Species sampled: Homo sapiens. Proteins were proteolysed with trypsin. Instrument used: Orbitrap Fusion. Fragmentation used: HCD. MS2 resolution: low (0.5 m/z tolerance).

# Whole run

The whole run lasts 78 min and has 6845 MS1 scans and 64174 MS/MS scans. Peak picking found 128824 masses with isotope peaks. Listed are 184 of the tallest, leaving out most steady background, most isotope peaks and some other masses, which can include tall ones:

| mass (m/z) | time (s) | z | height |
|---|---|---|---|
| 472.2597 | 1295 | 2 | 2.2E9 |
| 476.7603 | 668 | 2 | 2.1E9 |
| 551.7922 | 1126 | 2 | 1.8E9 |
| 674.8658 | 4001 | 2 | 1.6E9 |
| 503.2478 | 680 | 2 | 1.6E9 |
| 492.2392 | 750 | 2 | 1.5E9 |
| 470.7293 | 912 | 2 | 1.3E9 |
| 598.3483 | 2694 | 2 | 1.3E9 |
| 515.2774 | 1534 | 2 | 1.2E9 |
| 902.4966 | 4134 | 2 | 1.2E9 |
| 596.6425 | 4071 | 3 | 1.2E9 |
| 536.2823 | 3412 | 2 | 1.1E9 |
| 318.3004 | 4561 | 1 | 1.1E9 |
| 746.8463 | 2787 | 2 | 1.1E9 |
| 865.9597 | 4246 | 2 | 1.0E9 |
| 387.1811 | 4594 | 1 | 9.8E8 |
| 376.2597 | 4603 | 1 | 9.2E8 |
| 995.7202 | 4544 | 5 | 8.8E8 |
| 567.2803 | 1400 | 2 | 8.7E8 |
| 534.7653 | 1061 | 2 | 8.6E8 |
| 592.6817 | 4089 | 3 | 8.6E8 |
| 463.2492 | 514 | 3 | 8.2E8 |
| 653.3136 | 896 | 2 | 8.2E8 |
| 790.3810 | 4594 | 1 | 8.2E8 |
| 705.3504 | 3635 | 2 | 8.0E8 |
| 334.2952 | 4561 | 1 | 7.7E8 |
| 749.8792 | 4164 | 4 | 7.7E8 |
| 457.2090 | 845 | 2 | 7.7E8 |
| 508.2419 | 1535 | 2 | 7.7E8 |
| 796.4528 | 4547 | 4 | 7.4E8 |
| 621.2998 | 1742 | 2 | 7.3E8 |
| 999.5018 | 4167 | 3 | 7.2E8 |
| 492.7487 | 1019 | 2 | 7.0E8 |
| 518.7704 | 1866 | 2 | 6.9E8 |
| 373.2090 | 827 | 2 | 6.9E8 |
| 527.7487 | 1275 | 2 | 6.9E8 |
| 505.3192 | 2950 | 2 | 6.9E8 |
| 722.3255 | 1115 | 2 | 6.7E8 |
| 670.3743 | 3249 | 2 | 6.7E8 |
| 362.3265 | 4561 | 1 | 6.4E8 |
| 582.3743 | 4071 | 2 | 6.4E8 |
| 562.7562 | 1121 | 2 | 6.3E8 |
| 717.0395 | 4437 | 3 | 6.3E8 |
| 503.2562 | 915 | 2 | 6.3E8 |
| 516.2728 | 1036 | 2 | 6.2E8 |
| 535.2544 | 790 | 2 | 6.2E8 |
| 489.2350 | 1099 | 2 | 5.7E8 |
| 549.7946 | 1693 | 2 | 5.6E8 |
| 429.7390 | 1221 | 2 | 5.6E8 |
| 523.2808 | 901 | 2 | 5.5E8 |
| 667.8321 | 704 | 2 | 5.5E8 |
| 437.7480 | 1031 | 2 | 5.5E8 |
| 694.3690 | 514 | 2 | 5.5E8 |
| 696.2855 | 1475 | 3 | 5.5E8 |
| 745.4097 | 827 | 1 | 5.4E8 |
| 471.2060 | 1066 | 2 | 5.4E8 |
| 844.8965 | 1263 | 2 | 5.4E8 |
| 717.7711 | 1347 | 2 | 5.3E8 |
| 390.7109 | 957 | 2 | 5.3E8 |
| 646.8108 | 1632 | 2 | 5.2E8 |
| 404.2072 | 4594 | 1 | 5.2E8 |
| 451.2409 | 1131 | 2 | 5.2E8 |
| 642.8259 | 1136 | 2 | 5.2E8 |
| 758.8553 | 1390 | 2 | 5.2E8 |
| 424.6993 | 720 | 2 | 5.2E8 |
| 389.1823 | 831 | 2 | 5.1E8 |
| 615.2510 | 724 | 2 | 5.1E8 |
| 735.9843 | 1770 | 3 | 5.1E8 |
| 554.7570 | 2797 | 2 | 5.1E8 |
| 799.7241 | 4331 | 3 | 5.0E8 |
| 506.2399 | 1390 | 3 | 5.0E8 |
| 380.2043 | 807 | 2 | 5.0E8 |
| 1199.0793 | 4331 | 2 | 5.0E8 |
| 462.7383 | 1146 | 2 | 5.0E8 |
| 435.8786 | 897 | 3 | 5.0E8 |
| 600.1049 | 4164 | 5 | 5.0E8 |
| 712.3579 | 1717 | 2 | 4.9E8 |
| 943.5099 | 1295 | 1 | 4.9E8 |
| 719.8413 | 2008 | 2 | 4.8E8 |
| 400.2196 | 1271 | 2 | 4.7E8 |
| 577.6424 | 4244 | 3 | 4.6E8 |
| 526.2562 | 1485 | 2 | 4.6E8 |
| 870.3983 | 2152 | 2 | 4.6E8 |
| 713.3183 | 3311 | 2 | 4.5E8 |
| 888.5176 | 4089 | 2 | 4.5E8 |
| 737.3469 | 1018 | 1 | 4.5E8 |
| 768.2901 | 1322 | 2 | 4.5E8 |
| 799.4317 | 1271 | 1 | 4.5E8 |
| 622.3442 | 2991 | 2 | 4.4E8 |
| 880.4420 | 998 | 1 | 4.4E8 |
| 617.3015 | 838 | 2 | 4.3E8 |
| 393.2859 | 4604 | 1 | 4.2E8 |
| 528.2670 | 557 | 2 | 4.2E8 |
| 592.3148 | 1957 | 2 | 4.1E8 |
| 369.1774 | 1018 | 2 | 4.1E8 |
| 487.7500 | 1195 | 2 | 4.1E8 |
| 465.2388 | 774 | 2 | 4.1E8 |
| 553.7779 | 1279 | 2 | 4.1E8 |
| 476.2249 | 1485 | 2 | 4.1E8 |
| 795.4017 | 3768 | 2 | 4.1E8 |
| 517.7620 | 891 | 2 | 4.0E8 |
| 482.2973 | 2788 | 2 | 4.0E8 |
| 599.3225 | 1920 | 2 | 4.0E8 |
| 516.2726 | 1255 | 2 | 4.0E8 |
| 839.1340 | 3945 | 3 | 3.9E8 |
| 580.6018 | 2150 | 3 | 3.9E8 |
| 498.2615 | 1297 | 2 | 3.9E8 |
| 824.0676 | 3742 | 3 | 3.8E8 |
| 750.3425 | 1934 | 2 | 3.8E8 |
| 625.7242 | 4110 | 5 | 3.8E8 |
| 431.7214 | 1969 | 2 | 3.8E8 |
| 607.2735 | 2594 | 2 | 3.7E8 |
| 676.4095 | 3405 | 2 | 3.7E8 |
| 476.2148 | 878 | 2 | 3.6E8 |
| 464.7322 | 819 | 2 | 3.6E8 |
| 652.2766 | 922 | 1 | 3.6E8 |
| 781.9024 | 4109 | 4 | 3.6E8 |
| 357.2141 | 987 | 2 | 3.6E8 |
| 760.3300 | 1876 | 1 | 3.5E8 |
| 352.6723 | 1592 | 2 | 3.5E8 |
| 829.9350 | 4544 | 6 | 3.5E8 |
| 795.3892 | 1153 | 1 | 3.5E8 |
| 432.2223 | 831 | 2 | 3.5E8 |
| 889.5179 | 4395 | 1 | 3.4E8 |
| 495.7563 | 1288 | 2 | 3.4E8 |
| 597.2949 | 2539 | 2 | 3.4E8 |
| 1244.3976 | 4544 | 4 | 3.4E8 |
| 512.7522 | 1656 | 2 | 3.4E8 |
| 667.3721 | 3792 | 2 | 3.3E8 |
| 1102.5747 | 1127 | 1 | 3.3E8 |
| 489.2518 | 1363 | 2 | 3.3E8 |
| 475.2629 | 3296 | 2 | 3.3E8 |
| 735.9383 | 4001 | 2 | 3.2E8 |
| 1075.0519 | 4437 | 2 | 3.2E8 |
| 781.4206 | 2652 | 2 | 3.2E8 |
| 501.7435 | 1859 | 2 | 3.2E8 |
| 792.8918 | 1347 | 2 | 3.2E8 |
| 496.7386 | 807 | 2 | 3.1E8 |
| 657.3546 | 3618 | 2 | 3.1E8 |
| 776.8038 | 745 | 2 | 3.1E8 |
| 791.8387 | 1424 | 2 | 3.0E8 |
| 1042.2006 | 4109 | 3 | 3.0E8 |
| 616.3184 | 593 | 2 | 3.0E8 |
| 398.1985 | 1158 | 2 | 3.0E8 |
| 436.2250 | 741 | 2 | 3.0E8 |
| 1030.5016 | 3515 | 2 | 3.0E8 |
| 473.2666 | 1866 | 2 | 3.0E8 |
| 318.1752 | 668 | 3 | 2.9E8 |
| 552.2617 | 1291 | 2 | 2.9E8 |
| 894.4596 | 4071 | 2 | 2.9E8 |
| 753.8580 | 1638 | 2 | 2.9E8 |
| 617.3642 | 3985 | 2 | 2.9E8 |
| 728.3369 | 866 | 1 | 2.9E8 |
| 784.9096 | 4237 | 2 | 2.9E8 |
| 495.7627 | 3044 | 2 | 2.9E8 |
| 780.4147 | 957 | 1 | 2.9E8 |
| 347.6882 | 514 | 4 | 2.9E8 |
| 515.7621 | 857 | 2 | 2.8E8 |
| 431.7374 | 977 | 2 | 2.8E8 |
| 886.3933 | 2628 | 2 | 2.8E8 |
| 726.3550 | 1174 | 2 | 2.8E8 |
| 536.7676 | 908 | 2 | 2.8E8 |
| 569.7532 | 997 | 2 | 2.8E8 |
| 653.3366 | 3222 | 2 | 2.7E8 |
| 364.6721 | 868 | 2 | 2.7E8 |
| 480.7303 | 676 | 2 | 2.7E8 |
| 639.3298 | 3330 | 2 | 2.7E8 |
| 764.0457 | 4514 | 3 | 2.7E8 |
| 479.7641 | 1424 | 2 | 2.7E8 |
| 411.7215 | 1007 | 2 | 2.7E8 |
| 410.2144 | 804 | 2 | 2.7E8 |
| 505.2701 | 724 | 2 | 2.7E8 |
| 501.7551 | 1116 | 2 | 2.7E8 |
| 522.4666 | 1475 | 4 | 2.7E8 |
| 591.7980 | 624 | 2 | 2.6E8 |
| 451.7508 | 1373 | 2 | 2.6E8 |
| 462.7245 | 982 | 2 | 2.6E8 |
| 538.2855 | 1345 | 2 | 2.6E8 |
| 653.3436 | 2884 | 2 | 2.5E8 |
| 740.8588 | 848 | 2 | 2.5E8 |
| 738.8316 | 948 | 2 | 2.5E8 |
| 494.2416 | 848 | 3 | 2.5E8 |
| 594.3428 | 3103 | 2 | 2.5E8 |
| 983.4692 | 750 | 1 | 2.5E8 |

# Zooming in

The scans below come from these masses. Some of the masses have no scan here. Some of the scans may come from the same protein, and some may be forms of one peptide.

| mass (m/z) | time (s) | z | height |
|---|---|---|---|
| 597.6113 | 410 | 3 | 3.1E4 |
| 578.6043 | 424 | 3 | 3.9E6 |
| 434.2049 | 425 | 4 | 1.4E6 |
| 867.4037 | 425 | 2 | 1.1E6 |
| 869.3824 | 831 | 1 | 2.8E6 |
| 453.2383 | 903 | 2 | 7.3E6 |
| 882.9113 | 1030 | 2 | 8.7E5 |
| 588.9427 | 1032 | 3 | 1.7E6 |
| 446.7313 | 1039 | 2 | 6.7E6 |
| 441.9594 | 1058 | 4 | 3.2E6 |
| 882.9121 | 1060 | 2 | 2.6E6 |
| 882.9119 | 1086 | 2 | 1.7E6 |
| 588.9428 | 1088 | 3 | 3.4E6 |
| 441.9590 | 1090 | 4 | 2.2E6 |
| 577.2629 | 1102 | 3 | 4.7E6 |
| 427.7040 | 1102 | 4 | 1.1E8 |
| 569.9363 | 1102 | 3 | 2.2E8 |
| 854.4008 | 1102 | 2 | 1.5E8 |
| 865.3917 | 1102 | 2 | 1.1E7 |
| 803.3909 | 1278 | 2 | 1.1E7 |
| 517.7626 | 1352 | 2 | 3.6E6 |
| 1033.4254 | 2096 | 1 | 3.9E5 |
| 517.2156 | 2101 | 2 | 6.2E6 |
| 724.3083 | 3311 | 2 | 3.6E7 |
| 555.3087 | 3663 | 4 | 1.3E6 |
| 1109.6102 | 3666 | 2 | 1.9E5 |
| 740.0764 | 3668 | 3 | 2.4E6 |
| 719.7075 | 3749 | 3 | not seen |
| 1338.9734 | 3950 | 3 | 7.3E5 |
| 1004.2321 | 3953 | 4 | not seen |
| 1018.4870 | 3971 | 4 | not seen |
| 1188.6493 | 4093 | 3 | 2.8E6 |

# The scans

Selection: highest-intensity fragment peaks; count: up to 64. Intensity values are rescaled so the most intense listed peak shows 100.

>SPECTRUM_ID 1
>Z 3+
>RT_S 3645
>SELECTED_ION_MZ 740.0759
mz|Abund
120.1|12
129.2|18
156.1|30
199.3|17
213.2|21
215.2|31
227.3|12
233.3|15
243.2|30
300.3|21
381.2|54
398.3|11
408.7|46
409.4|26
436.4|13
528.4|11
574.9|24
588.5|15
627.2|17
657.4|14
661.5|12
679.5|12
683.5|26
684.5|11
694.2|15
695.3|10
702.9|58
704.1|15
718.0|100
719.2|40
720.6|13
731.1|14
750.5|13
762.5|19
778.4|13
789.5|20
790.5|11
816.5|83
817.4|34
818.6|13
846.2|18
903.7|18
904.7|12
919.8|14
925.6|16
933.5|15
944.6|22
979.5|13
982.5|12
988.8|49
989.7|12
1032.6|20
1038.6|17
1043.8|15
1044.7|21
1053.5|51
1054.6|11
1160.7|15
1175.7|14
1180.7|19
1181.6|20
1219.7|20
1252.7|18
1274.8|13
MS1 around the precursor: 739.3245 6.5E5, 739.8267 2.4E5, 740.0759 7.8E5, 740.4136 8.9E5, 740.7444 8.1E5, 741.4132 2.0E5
Ranking:
#1 IEGLDIHFIHVKPPQLPAGH: 99%
Fragment assignments:
156.1  y1
213.2  y2
381.2  y4
816.5  y8
408.7  y8^2+
944.6  y9
1180.7  y11
789.5  y14^2+
846.2  y15^2+
903.7  y16^2+
988.8  y18^2+
1053.5  y19^2+
702.9  y19^3+
243.2  b2
300.3  b3
528.4  b5
778.4  b7
925.6  b8
1038.6  b9
1175.7  b10
588.5  b10^2+
1274.8  b11
750.5  b13^2+
919.8  b16^2+
215.2  a2
120.1  immonium F
817.4  y8 13C

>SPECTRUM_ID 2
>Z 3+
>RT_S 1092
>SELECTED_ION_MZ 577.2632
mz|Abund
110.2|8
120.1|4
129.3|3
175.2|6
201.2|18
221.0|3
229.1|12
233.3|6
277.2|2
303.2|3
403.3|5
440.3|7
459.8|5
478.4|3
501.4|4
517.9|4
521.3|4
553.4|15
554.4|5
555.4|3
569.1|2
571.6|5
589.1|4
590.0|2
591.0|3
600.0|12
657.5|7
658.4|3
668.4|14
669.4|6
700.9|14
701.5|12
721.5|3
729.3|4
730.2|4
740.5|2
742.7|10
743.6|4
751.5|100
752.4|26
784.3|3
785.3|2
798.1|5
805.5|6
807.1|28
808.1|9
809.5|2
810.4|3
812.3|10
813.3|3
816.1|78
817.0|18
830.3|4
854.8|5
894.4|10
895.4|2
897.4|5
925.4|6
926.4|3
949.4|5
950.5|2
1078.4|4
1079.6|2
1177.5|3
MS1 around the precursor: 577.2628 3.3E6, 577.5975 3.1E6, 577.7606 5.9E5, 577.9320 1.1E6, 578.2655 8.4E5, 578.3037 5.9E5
Ranking:
#1 VETSDEEIHDLHQR plus a sodium ion in place of a proton (+21.982 Da), site not determined: 90%
Fragment assignments:
175.2  y1
303.2  y2
440.3  y3
553.4  y4
277.2  y4^2+
668.4  y5
805.5  y6
403.3  y6^2+
459.8  y7^2+
657.5  y10^2+
700.9  y11^2+
751.5  y12^2+
816.1  y13^2+
229.1  b2
812.3  b7
925.4  b8
1177.5  b10
742.7  y12-18^2+
807.1  y13-18^2+
201.2  a2
110.2  immonium H
669.4  y5 13C
813.3  b7 13C
926.4  b8 13C

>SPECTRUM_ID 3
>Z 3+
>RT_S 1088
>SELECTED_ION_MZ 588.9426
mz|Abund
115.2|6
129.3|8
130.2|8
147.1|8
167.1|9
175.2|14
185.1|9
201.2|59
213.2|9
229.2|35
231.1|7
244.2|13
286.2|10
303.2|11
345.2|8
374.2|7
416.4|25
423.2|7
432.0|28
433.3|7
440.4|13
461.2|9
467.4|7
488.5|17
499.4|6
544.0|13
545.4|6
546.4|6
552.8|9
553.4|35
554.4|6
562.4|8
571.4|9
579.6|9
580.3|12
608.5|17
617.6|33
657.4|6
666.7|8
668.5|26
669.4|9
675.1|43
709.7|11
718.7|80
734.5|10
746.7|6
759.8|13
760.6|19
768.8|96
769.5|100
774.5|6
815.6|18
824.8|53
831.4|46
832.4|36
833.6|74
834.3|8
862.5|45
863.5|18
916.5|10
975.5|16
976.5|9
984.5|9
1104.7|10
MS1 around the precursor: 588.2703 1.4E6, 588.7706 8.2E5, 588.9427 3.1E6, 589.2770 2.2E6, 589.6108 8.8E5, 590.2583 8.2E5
Against scan 2, the neutral mass is about 35.04 Da heavier. Recurring here: that scan's b2, y1, y2, y3, y4 and y5. Moved by the same mass, divided by the ion's charge: that scan's y10^2+ to 675.1, y11^2+ to 718.7, y12^2+ to 768.8, y13^2+ to 833.6.
Ranking:
#1 VETSDEEIH(+57.02)DLHQR: 90%
Fragment assignments:
175.2  y1
303.2  y2
440.4  y3
553.4  y4
668.5  y5
862.5  y6
432.0  y6^2+
975.5  y7
488.5  y7^2+
1104.7  y8
552.8  y8^2+
617.6  y9^2+
675.1  y10^2+
718.7  y11^2+
768.8  y12^2+
833.6  y13^2+
229.2  b2
115.2  b2^2+
286.2  y2-17
423.2  y3-17
544.0  y8-18^2+
608.5  y9-18^2+
201.2  a2
554.4  y4 13C
669.4  y5 13C
863.5  y6 13C
976.5  y7 13C

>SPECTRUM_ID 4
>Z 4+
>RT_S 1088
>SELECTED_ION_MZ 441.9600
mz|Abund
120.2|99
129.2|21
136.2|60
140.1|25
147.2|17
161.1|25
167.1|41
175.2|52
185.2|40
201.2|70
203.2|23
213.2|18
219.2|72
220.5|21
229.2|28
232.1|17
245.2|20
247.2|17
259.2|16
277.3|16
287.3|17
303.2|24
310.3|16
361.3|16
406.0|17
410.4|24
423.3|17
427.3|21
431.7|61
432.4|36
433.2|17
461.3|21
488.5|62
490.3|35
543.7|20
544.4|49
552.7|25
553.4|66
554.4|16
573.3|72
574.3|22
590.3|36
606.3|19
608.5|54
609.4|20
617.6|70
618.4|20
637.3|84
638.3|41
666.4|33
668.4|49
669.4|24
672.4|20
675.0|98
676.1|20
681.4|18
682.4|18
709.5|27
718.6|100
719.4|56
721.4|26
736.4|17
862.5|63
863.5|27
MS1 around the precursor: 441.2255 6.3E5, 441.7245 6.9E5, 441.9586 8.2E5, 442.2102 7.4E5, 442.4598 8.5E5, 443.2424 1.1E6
Same neutral mass as scan 3, at another charge and at about the same time. Recurring here: that scan's y4, y5, y6, y7^2+, y8^2+, y9^2+, y10^2+ and y11^2+.
Ranking:
#1 VETSDEEIH(+57.02)DLHQR: 90%
Fragment assignments:
175.2  y1
303.2  y2
553.4  y4
277.3  y4^2+
668.4  y5
862.5  y6
488.5  y7^2+
552.7  y8^2+
617.6  y9^2+
675.0  y10^2+
718.6  y11^2+
229.2  b2
423.3  y3-17
201.2  a2
554.4  y4 13C
669.4  y5 13C
863.5  y6 13C

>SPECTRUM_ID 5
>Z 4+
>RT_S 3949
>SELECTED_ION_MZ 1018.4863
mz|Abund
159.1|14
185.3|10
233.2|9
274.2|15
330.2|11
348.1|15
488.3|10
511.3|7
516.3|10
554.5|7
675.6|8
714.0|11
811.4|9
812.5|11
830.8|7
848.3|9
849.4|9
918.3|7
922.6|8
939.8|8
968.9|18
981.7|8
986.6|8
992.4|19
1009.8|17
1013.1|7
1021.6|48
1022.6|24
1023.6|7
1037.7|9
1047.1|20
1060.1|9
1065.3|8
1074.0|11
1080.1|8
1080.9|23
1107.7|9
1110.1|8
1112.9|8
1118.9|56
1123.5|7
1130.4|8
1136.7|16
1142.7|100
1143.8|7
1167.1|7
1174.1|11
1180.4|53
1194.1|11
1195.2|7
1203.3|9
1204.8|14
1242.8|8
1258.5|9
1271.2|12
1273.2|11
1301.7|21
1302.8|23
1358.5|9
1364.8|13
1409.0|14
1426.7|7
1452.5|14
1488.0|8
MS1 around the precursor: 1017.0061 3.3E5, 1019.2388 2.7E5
Ranking:
#1 EMSWIADTYASTIGHYDINAHAC(+57.02)VTGK(+57.02)PISQGGIHGR: 70%
Fragment assignments:
185.3  y3^2+
811.4  y8
1021.6  y10
511.3  y10^2+
1364.8  y13
812.5  y15^2+
848.3  y16^2+
1123.5  y21^2+
1204.8  y22^2+
1273.2  y23^2+
849.4  y23^3+
1301.7  y24^2+
1358.5  y25^2+
1409.0  y26^2+
939.8  y26^3+
1452.5  y27^2+
1488.0  y28^2+
992.4  y28^3+
1118.9  y31^3+
1271.2  y35^3+
348.1  b3
330.2  b3-18
516.3  b4-18
233.2  a2
159.1  immonium W
1022.6  y10 13C

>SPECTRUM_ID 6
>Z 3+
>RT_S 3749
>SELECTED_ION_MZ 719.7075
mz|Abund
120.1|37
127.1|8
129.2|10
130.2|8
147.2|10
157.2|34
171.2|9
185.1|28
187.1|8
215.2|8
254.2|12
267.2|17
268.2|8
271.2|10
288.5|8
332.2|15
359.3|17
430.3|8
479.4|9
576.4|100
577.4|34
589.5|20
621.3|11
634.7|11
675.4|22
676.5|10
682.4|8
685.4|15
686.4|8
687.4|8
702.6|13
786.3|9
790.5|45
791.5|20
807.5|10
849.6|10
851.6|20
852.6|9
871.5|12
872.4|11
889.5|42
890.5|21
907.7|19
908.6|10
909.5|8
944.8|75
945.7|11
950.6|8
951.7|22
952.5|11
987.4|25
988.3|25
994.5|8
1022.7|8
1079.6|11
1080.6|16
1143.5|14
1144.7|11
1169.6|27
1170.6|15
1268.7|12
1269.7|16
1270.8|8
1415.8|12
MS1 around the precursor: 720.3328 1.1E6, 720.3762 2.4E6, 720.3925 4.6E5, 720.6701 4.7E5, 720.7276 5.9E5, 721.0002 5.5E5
Ranking:
#1 ALASLM(+15.99)TYKCAVVDVPFGGAK: 99%
Fragment assignments:
147.2  y1
332.2  y4
576.4  y6
675.4  y7
790.5  y8
889.5  y9
851.6  y16^2+
951.7  y18^2+
987.4  y19^2+
185.1  b2
1169.6  b11
1268.7  b12
871.5  y9-18
1080.6  b10-18
157.2  a2
634.7  b12^2+ or y18^3+
120.1  immonium F
577.4  y6 13C
676.5  y7 13C
890.5  y9 13C
1170.6  b11 13C

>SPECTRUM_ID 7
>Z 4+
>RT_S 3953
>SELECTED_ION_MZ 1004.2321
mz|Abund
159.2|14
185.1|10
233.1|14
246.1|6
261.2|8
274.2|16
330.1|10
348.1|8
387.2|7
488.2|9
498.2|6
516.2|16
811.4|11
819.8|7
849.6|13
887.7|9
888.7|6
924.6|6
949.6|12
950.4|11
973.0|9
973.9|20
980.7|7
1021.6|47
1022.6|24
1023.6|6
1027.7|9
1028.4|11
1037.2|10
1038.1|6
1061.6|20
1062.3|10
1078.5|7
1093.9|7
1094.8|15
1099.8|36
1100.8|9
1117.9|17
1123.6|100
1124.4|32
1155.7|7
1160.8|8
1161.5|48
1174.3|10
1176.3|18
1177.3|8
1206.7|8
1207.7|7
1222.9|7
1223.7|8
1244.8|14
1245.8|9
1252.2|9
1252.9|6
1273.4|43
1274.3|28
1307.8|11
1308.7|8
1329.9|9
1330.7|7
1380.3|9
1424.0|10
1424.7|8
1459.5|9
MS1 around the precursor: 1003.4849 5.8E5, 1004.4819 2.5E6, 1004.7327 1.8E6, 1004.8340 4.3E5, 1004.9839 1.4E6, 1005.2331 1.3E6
Ranking:
#1 EMSWIADTYASTIGHYDINAHAC(+57.02)VTGKPISQGGIHGR: 99%
Fragment assignments:
185.1  y3^2+
811.4  y8
924.6  y9
1021.6  y10
1206.7  y12
1307.8  y13
819.8  y16^2+
980.7  y19^2+
1037.2  y20^2+
1094.8  y21^2+
1176.3  y22^2+
1244.8  y23^2+
1273.4  y24^2+
1329.9  y25^2+
1380.3  y26^2+
1424.0  y27^2+
949.6  y27^3+
1459.5  y28^2+
1061.6  y30^3+
1099.8  y31^3+
1123.6  y32^3+
1222.9  y34^3+
1252.2  y35^3+
261.2  b2
348.1  b3
330.1  b3-18
516.2  b4-18
233.1  a2
1027.7  y29^3+ or b18^2+
159.2  immonium W
1022.6  y10 13C
1207.7  y12 13C
1308.7  y13 13C

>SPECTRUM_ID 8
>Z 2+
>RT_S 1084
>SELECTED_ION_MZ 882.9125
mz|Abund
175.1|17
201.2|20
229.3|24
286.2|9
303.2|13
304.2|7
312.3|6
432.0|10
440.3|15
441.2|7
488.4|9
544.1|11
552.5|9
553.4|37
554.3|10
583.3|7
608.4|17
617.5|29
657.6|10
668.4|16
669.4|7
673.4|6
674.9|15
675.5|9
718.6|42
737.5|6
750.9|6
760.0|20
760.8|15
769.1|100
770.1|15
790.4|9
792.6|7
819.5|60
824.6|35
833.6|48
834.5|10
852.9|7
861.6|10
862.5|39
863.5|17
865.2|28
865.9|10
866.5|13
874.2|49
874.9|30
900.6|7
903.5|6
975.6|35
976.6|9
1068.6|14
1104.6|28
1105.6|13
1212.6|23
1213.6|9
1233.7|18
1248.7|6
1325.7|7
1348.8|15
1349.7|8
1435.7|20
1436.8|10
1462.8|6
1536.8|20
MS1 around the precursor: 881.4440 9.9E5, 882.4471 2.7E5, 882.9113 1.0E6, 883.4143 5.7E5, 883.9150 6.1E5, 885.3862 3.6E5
The same neutral mass as scan 4, in a different charge state and at about the same time. The peaks in common include scan 4's y2, y4, y5, y6, y7^2+, y9^2+, y10^2+ and y11^2+.
Ranking:
#1 VETSDEEIH(+57.02)DLHQR: 90%
Fragment assignments:
175.1  y1
303.2  y2
440.3  y3
553.4  y4
668.4  y5
862.5  y6
975.6  y7
488.4  y7^2+
1104.6  y8
1233.7  y9
617.5  y9^2+
1348.8  y10
674.9  y10^2+
1435.7  y11
718.6  y11^2+
1536.8  y12
769.1  y12^2+
833.6  y13^2+
229.3  b2
790.4  b7
903.5  b8
1212.6  b10
1325.7  b11
1462.8  b12
286.2  y2-17
544.1  y8-18^2+
608.4  y9-18^2+
760.0  y12-18^2+
824.6  y13-18^2+
312.3  b3-18
201.2  a2
874.2  precursor-18^2+
554.3  y4 13C
669.4  y5 13C
863.5  y6 13C
976.6  y7 13C
1105.6  y8 13C
1213.6  b10 13C
1349.7  y10 13C
1436.8  y11 13C

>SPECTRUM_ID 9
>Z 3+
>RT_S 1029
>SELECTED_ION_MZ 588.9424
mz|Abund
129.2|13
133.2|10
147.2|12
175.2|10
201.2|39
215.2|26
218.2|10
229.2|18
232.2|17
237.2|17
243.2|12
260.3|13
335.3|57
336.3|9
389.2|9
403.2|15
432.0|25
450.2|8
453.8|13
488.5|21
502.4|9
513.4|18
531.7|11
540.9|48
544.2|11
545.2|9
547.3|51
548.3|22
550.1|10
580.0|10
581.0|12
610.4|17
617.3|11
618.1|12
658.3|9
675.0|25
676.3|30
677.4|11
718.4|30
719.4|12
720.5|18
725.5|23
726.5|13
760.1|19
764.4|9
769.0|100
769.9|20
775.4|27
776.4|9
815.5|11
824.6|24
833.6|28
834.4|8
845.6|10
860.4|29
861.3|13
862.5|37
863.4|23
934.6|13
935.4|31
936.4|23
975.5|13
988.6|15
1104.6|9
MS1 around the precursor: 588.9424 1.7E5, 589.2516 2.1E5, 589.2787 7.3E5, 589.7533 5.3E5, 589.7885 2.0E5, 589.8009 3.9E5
Same precursor as scan 3. A modification may sit on another residue here, which would move the fragments between the two sites. Recurring here: that scan's y6, y7, y8, y9^2+, y10^2+, y11^2+, y12^2+ and y13^2+.
Ranking:
#1 VETSDEEIHDLH(+57.02)QR: 70%
Fragment assignments:
175.2  y1
610.4  y4
725.5  y5
862.5  y6
975.5  y7
1104.6  y8
617.3  y9^2+
675.0  y10^2+
718.4  y11^2+
769.0  y12^2+
833.6  y13^2+
229.2  b2
201.2  a2
488.5  y7^2+ or b12^3+
726.5  y5 13C
863.4  y6 13C

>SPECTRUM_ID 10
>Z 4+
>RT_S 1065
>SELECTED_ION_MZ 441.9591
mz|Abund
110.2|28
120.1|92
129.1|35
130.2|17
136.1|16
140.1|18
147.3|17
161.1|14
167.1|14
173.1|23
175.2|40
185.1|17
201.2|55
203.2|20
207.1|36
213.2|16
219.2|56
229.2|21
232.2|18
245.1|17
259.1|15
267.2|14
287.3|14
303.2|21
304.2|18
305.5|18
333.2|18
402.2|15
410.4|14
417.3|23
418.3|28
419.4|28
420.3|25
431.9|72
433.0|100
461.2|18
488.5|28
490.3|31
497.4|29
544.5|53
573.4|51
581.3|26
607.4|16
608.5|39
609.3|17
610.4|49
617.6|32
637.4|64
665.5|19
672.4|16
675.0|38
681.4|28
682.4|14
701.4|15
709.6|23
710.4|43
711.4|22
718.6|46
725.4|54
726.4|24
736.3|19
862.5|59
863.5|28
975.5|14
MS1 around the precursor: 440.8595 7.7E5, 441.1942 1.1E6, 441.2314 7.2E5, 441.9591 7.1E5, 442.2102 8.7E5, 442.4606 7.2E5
Same neutral mass as scan 3, at another charge and at about the same time. A modification may sit on another residue here, which would move the fragments between the two sites. The peaks in common include that scan's y1, y2, y6, y6^2+, y7, y9^2+, y10^2+ and y11^2+.
Ranking:
#1 VETSDEEIHDLH(+57.02)QR: 75%
Fragment assignments:
175.2  y1
303.2  y2
497.4  y3
610.4  y4
725.4  y5
862.5  y6
431.9  y6^2+
975.5  y7
617.6  y9^2+
675.0  y10^2+
718.6  y11^2+
229.2  b2
417.3  b4
201.2  a2
488.5  y7^2+ or b12^3+
110.2  immonium H
726.4  y5 13C
863.5  y6 13C

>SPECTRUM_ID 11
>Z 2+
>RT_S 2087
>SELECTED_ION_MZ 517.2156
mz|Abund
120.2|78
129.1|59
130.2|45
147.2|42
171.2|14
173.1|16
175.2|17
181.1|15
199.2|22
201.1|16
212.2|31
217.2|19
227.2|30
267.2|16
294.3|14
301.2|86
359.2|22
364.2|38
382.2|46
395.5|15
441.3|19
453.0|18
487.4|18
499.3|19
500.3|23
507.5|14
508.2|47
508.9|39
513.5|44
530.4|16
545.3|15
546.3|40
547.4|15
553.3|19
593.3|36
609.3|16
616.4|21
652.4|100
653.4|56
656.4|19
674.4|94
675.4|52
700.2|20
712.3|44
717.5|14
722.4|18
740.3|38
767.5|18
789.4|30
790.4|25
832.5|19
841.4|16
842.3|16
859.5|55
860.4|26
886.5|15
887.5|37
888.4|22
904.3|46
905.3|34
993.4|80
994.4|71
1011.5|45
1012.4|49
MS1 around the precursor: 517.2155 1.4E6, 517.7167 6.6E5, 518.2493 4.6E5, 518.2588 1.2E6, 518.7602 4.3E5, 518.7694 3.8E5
Ranking:
#1 EDDPNFFK and a sodium ion in place of a proton (+21.982 Da), position not fixed by the fragments: 90%
Fragment assignments:
147.2  y1
294.3  y2
441.3  y3
652.4  y5
789.4  y6
395.5  y6^2+
904.3  y7
453.0  y7^2+
382.2  b3
593.3  b5
740.3  b6
887.5  b7
129.1  y1-18
886.5  y7-18
227.2  b2-18
364.2  b3-18
722.4  b6-18
217.2  a2
508.2  precursor-18^2+
120.2  immonium F
653.4  y5 13C
888.4  b7 13C
905.3  y7 13C

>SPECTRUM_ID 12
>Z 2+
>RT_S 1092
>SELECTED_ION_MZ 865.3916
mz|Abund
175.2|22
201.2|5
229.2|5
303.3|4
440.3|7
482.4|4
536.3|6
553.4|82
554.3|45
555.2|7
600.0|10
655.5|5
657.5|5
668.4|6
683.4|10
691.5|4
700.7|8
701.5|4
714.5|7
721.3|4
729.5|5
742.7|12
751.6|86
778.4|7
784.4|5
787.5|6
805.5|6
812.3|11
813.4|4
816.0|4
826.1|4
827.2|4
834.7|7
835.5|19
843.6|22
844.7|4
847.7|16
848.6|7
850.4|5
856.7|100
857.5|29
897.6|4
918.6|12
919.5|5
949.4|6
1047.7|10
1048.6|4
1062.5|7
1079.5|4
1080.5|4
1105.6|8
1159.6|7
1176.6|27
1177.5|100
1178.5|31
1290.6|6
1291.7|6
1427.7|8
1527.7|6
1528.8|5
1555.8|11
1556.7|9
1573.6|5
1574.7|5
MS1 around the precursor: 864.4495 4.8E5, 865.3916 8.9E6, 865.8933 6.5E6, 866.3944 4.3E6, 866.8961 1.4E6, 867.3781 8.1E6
The same neutral mass as scan 2, in a different charge state and at about the same time. The peaks in common include that scan's y3, y4, y5, y6, y10^2+, y11^2+, y12^2+ and y13^2+.
Ranking:
#1 VETSDEEIHDLHQR, carrying a sodium ion in place of a proton (+21.982 Da) at an undetermined site: 90%
Fragment assignments:
175.2  y1
303.3  y2
440.3  y3
553.4  y4
668.4  y5
805.5  y6
918.6  y7
1047.7  y8
1176.6  y9
657.5  y10^2+
700.7  y11^2+
751.6  y12^2+
816.0  y13^2+
229.2  b2
683.4  b6
812.3  b7
1062.5  b9
1177.5  b10
1290.6  b11
1427.7  b12
1555.8  b13
787.5  y6-18
742.7  y12-18^2+
536.3  b5-18
201.2  a2
784.4  a7
1527.7  a13
856.7  precursor-18^2+
813.4  b7 13C
919.5  y7 13C
1048.6  y8 13C
1178.5  b10 13C
1291.7  b11 13C
1556.7  b13 13C

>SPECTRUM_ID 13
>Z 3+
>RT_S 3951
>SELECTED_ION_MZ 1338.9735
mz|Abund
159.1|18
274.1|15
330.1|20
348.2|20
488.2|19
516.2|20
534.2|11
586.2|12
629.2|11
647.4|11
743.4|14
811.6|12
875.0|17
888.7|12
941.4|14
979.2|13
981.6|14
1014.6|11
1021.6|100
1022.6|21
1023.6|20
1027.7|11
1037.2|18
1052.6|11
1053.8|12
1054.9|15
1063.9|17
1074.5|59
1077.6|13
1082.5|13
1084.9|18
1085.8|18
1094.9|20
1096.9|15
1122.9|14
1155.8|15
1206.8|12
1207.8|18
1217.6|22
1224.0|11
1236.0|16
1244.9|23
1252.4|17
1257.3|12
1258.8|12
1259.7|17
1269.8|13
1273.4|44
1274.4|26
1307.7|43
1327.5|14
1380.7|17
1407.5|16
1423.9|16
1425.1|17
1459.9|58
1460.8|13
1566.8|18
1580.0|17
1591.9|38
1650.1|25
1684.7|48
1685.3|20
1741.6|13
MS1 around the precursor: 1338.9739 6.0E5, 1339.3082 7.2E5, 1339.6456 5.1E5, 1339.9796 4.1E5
Against scan 7, the neutral mass is about 1.00 Da heavier. Shared peaks include scan 7's y10, y12, y13, y21^2+, y24^2+, y26^2+, y28^2+ and y35^3+.
Ranking:
#1 EMSWIADTYASTIGHYDIN(+0.98)AHAC(+57.02)VTGKPISQGGIHGR: 50%
#2 EMSWIADTYASTIGHYDINAHAC(+57.02)VTGKPISQGGIHGR as its M+1 isotope: 20%
A deamidated peptide is hard to tell from a heavier isotope of the unmodified one.
Fragment assignments, taking the likeliest candidate:
811.6  y8
1021.6  y10
1206.8  y12
1307.7  y13
1566.8  y15
1094.9  y21^2+
1273.4  y24^2+
1380.7  y26^2+
1459.9  y28^2+
1591.9  y30^2+
1684.7  y32^2+
1741.6  y33^2+
1252.4  y35^3+
348.2  b3
534.2  b4
647.4  b5
1085.8  b19^2+
330.1  b3-18
516.2  b4-18
159.1  immonium W
1022.6  y10 13C

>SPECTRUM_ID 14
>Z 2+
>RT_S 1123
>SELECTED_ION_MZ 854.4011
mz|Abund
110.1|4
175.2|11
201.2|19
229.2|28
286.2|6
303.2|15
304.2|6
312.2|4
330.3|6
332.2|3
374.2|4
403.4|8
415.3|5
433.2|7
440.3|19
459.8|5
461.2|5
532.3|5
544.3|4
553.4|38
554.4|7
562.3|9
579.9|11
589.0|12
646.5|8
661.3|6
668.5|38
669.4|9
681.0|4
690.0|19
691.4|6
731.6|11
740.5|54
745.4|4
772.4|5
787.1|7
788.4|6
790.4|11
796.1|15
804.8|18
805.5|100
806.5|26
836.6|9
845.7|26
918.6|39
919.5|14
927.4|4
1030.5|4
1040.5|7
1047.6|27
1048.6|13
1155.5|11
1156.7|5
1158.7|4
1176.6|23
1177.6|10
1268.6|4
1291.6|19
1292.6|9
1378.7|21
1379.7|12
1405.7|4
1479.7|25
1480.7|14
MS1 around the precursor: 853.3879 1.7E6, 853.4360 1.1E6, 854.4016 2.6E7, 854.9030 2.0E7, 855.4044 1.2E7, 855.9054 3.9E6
Compared with scan 3, the neutral mass is about 57.02 Da lighter. Recurring here: scan 3's b2, y1, y2, y3, y4 and y5. Moved by the same mass, divided by the ion's charge: that scan's y6 to 805.5, y7 to 918.6, y7^2+ to 459.8, y8 to 1047.6, y9^2+ to 589.0.
Ranking:
#1 VETSDEEIHDLHQR: 99%
Fragment assignments:
175.2  y1
303.2  y2
440.3  y3
553.4  y4
668.5  y5
805.5  y6
918.6  y7
459.8  y7^2+
1047.6  y8
1176.6  y9
589.0  y9^2+
1291.6  y10
646.5  y10^2+
1378.7  y11
690.0  y11^2+
1479.7  y12
740.5  y12^2+
804.8  y13^2+
229.2  b2
330.3  b3
532.3  b5
661.3  b6
790.4  b7
1040.5  b9
1155.5  b10
1268.6  b11
1405.7  b12
286.2  y2-17
788.4  y6-17
1030.5  y8-17
1158.7  y9-18
579.9  y9-18^2+
681.0  y11-18^2+
731.6  y12-18^2+
796.1  y13-18^2+
312.2  b3-18
772.4  b7-18
201.2  a2
845.7  precursor-18^2+
110.1  immonium H
554.4  y4 13C
669.4  y5 13C
806.5  y6 13C
919.5  y7 13C
1048.6  y8 13C
1156.7  b10 13C
1177.6  y9 13C
1292.6  y10 13C
1379.7  y11 13C
1480.7  y12 13C

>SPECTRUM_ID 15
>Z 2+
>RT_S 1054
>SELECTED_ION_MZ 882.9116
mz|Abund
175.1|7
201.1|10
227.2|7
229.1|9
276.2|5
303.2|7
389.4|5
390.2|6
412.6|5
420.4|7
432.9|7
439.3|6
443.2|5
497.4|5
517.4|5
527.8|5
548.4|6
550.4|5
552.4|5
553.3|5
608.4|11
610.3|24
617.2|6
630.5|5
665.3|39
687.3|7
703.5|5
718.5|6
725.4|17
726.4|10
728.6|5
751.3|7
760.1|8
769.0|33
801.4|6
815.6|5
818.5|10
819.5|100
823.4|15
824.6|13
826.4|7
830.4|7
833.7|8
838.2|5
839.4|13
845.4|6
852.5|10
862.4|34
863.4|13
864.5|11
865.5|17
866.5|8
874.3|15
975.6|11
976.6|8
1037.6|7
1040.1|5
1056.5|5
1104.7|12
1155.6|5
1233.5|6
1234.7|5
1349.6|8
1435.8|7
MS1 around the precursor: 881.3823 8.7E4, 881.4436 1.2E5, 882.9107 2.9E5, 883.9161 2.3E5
Same precursor as scan 8 and at about the same time. A modification may sit on another residue here, which would move the fragments between the two sites. The peaks in common include that scan's y7, y8, y9, y9^2+, y11, y11^2+, y12^2+ and y13^2+.
Ranking:
#1 VETSDEEIHDLH(+57.02)QR: 75%
Fragment assignments:
175.1  y1
303.2  y2
497.4  y3
610.3  y4
725.4  y5
862.4  y6
975.6  y7
1104.7  y8
1233.5  y9
617.2  y9^2+
1435.8  y11
718.5  y11^2+
769.0  y12^2+
833.7  y13^2+
229.1  b2
1155.6  b10
845.4  y6-17
608.4  y9-18^2+
760.1  y12-18^2+
201.1  a2
389.4  a4
726.4  y5 13C
863.4  y6 13C
976.6  y7 13C
1234.7  y9 13C

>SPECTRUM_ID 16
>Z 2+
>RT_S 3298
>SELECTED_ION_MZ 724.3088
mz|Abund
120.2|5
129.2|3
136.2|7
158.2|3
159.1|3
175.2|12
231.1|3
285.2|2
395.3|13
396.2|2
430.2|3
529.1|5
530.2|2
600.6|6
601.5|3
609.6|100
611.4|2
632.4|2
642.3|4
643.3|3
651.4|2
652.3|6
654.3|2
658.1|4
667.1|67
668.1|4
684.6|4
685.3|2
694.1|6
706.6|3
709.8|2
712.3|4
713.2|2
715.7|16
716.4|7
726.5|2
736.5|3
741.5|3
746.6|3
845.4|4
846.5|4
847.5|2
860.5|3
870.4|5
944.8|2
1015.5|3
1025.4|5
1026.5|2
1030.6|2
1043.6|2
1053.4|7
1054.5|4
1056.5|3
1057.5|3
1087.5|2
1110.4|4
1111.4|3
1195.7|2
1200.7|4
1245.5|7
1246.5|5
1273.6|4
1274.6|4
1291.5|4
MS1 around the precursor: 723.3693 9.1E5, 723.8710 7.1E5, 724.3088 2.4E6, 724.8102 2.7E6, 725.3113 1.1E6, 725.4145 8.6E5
Ranking: unknown

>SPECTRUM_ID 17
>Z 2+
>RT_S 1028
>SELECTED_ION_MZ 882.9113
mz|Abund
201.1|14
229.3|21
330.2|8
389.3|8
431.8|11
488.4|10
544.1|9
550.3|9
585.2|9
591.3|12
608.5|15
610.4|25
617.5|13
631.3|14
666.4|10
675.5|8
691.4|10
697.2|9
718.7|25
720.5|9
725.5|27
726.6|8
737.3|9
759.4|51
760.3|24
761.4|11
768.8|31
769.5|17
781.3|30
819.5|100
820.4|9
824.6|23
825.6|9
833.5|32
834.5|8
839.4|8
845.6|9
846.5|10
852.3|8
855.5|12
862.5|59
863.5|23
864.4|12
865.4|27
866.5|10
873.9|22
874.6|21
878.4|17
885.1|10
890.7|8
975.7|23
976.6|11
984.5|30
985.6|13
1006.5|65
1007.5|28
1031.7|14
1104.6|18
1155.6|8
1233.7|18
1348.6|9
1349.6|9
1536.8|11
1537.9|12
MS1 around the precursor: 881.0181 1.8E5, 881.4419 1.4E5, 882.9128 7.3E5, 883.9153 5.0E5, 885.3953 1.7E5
The same neutral mass as scan 3, in a different charge state. A modification may sit on another residue here, which would move the fragments between the two sites. The peaks in common include scan 3's y6, y7, y7^2+, y8, y9^2+, y11^2+, y12^2+ and y13^2+.
Ranking:
#1 VETSDEEIHDLH(+57.02)QR: 70%
Fragment assignments:
610.4  y4
725.5  y5
862.5  y6
975.7  y7
488.4  y7^2+
1104.6  y8
1233.7  y9
617.5  y9^2+
1348.6  y10
718.7  y11^2+
1536.8  y12
768.8  y12^2+
833.5  y13^2+
229.3  b2
330.2  b3
1155.6  b10
608.5  y9-18^2+
824.6  y13-18^2+
389.3  a4
873.9  precursor-18^2+
726.6  y5 13C
863.5  y6 13C
976.6  y7 13C
1349.6  y10 13C
1537.9  y12 13C

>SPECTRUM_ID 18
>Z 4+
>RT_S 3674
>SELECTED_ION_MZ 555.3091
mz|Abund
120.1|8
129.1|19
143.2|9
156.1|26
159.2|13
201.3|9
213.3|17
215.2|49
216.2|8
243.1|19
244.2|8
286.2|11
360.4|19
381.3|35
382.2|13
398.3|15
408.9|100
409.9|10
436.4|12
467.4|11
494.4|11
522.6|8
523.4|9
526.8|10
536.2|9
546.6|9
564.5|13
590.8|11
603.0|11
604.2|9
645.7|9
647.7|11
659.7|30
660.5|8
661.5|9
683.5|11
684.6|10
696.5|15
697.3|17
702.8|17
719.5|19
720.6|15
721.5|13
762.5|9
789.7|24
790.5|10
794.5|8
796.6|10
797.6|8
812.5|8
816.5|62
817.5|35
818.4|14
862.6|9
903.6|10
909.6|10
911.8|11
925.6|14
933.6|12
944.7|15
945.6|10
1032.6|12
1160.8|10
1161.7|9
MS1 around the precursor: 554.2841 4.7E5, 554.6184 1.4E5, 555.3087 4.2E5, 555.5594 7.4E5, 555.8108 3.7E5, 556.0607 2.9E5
Same neutral mass as scan 1, in a different charge state and at about the same time. Recurring here: scan 1's y2, y4, y8, y8^2+, y9, y14^2+, y16^2+ and y19^3+.
Ranking:
#1 IEGLDIHFIHVKPPQLPAGH: 99%
Fragment assignments:
156.1  y1
213.3  y2
381.3  y4
494.4  y5
719.5  y7
360.4  y7^2+
816.5  y8
408.9  y8^2+
944.7  y9
522.6  y10^2+
647.7  y12^2+
789.7  y14^2+
903.6  y16^2+
702.8  y19^3+
925.6  b8
215.2  a2
120.1  immonium F
817.5  y8 13C
945.6  y9 13C

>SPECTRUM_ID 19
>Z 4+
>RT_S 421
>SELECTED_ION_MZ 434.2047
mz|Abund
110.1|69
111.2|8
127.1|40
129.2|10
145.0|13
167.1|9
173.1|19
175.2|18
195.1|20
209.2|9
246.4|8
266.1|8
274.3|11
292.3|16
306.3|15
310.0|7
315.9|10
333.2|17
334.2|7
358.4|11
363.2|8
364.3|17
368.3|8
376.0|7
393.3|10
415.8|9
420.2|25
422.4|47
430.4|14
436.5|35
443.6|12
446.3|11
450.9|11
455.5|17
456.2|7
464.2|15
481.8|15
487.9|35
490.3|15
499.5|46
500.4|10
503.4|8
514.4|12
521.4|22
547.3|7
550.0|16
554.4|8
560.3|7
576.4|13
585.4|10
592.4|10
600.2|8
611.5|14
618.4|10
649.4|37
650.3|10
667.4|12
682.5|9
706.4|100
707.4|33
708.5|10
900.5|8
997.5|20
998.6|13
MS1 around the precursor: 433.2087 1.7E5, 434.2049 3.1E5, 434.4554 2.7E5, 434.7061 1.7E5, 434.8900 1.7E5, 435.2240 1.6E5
Ranking:
#1 GDTPGHATPGHGGATSSAR: 99%
Fragment assignments:
175.2  y1
246.4  y2
333.2  y3
167.1  y3^2+
420.2  y4
521.4  y5
592.4  y6
649.4  y7
706.4  y8
422.4  y9^2+
900.5  y10
450.9  y10^2+
997.5  y11
499.5  y11^2+
550.0  y12^2+
585.4  y13^2+
436.5  y14^3+
682.5  y15^2+
455.5  y15^3+
487.9  y16^3+
173.1  b2
446.3  b10^2+
503.4  y5-18
547.3  b6-18
618.4  b7-18
145.0  a2
274.3  b3 or b6-18^2+
110.1  immonium H
650.3  y7 13C
707.4  y8 13C
998.6  y11 13C

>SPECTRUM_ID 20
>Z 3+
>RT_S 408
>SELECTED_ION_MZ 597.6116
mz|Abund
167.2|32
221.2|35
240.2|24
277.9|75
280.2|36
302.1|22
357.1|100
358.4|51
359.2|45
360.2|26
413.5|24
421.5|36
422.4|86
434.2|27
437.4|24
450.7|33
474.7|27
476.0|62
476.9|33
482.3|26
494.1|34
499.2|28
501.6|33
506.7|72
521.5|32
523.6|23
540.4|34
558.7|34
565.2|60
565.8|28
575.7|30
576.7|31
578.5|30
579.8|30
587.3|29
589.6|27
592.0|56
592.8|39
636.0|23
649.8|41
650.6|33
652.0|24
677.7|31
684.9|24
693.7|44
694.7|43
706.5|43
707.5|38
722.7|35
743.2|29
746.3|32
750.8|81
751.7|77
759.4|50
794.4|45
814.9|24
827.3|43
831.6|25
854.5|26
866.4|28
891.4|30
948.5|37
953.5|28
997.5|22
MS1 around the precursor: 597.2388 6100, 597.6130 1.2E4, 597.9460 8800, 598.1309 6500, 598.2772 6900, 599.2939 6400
Relative to scan 19, this peptide measures about 57.02 Da heavier. Shared peaks include that scan's y5, y8, y9^2+, y10^2+, y11 and y11^2+.
Ranking:
#1 GDTPGH(+57.02)ATPGHGGATSSAR: 60%
Fragment assignments:
521.5  y5
706.5  y8
422.4  y9^2+
450.7  y10^2+
997.5  y11
499.2  y11^2+
759.4  y16^2+
794.4  b8
891.4  b9
948.5  b10
636.0  b14^2+
413.5  y9-18^2+
437.4  b9-18^2+
592.0  precursor-18^3+

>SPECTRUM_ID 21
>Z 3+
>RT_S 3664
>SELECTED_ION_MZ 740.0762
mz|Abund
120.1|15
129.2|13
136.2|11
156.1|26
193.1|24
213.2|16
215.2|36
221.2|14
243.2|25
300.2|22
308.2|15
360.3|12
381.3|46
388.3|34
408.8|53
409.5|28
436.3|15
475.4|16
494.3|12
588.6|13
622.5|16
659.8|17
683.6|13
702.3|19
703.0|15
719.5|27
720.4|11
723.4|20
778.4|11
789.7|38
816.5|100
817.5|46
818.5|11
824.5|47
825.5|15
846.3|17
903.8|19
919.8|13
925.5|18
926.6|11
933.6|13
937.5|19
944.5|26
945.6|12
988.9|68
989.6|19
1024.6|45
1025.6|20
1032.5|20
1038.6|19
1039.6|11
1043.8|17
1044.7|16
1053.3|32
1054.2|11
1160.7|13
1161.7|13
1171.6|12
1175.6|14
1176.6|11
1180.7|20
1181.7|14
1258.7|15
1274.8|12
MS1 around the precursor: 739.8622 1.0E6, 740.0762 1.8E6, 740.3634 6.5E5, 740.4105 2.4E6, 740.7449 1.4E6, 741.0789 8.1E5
Same neutral mass as scan 18, in a different charge state and at about the same time. Shared peaks include that scan's y5, y7, y7^2+, y8, y8^2+, y9, y14^2+ and y16^2+.
Ranking:
#1 IEGLDIHFIHVKPPQLPAGH: 99%
Fragment assignments:
156.1  y1
213.2  y2
381.3  y4
494.3  y5
622.5  y6
719.5  y7
360.3  y7^2+
816.5  y8
408.8  y8^2+
944.5  y9
1043.8  y10
1180.7  y11
789.7  y14^2+
846.3  y15^2+
903.8  y16^2+
988.9  y18^2+
1053.3  y19^2+
243.2  b2
300.2  b3
778.4  b7
925.5  b8
1038.6  b9
1175.6  b10
588.6  b10^2+
1274.8  b11
919.8  b16^2+
1032.5  b19^2+
215.2  a2
120.1  immonium F
720.4  y7 13C
817.5  y8 13C
945.6  y9 13C
1039.6  b9 13C
1176.6  b10 13C
1181.7  y11 13C

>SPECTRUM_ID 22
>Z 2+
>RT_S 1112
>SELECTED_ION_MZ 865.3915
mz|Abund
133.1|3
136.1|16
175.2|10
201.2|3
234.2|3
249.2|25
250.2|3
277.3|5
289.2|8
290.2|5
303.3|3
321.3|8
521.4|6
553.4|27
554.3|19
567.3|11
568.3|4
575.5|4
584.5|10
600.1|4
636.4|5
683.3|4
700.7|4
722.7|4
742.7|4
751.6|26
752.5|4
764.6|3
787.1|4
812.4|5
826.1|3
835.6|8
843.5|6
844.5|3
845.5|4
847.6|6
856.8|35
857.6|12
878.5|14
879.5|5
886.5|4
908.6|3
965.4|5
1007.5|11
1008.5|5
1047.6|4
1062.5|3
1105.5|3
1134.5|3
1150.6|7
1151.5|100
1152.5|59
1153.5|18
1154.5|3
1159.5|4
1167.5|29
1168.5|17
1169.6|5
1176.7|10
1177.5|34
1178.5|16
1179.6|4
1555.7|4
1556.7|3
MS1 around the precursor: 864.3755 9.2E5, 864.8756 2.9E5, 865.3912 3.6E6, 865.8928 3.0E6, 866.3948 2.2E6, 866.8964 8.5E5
Ranking: unidentified

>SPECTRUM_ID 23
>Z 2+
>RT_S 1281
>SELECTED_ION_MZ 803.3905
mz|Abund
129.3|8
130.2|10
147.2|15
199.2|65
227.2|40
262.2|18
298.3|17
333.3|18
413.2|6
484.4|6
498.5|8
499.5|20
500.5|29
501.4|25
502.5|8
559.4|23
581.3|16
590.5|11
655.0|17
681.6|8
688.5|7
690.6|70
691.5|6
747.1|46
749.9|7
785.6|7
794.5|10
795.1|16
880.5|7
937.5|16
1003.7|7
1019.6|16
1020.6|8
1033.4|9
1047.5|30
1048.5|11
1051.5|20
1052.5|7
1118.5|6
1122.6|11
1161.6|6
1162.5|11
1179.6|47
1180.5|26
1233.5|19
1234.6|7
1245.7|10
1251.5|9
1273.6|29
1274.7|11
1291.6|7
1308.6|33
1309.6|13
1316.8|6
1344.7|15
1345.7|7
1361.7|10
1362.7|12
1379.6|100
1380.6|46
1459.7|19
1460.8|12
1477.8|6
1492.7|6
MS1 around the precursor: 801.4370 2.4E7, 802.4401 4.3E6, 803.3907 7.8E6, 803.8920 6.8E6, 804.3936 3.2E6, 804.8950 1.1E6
Ranking: none found

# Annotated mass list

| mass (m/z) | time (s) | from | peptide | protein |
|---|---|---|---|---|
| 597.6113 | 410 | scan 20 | GDTPGH(+57.02)ATPGHGGATSSAR (uncertain) | SF3B1, if the peptide is right |
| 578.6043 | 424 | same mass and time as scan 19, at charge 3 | GDTPGHATPGHGGATSSAR | SF3B1 |
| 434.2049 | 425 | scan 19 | GDTPGHATPGHGGATSSAR | SF3B1 |
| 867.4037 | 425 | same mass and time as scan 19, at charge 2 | GDTPGHATPGHGGATSSAR | SF3B1 |
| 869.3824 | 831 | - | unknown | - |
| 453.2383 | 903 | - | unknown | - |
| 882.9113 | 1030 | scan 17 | VETSDEEIHDLH(+57.02)QR (uncertain) | EPHX1, if the peptide is right |
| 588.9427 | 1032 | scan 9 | VETSDEEIHDLH(+57.02)QR (uncertain) | EPHX1, if the peptide is right |
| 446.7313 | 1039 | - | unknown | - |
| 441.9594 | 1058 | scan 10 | VETSDEEIHDLH(+57.02)QR (uncertain) | EPHX1, if the peptide is right |
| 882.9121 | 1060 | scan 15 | VETSDEEIHDLH(+57.02)QR (uncertain) | EPHX1, if the peptide is right |
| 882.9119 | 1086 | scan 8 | VETSDEEIH(+57.02)DLHQR | EPHX1 |
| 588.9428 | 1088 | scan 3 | VETSDEEIH(+57.02)DLHQR | EPHX1 |
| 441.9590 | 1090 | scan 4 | VETSDEEIH(+57.02)DLHQR | EPHX1 |
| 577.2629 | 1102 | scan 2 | VETSDEEIHDLHQR with a sodium ion in place of a proton (+21.982 Da) (unlocalised) | EPHX1 |
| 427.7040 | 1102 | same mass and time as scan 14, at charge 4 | VETSDEEIHDLHQR | EPHX1 |
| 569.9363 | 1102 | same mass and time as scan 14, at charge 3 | VETSDEEIHDLHQR | EPHX1 |
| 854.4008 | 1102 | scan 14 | VETSDEEIHDLHQR | EPHX1 |
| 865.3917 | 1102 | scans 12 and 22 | VETSDEEIHDLHQR plus a sodium ion in place of a proton (+21.982 Da), site not determined | EPHX1 |
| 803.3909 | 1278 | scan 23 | unknown | - |
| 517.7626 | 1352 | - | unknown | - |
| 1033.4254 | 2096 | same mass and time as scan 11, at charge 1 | EDDPNFFK and a sodium ion in place of a proton (+21.982 Da), position not fixed by the fragments | GLUD2 (or a close relative) |
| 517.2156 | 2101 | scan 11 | EDDPNFFK, carrying a sodium ion in place of a proton (+21.982 Da) at an undetermined site | GLUD2 (or a close relative) |
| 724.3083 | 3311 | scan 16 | unknown | - |
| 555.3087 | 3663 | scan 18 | IEGLDIHFIHVKPPQLPAGH | EPHX1 |
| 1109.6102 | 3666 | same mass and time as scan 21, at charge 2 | IEGLDIHFIHVKPPQLPAGH | EPHX1 |
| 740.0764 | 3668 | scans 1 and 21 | IEGLDIHFIHVKPPQLPAGH | EPHX1 |
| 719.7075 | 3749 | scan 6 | ALASLM(+15.99)TYKCAVVDVPFGGAK | GLUD2 (or a close relative) |
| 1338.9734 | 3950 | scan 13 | EMSWIADTYASTIGHYDIN(+0.98)AHAC(+57.02)VTGKPISQGGIHGR (uncertain) | GLUD2 (or a close relative), if the peptide is right |
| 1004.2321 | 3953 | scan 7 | EMSWIADTYASTIGHYDINAHAC(+57.02)VTGKPISQGGIHGR | GLUD2 (or a close relative) |
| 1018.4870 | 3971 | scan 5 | EMSWIADTYASTIGHYDINAHAC(+57.02)VTGK(+57.02)PISQGGIHGR (uncertain) | GLUD2 (or a close relative), if the peptide is right |
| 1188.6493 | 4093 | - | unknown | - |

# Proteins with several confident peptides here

- Scans 1, 2, 3, 4, 8, 12, 14, 18 and 21: 2 peptides of Epoxide hydrolase 1 (EPHX1, P07099). These scans cover residues 53-66 and 120-139 of its 455 residues. Scans 9, 10, 15 and 17 may belong here too.
- Scans 6, 7 and 11: 3 peptides of Glutamate dehydrogenase 2, mitochondrial (GLUD2, P49448). These scans cover residues 61-68, 163-183 and 232-268 of its 558 residues. Each could also come from a close relative. Scans 5 and 13 may belong here too.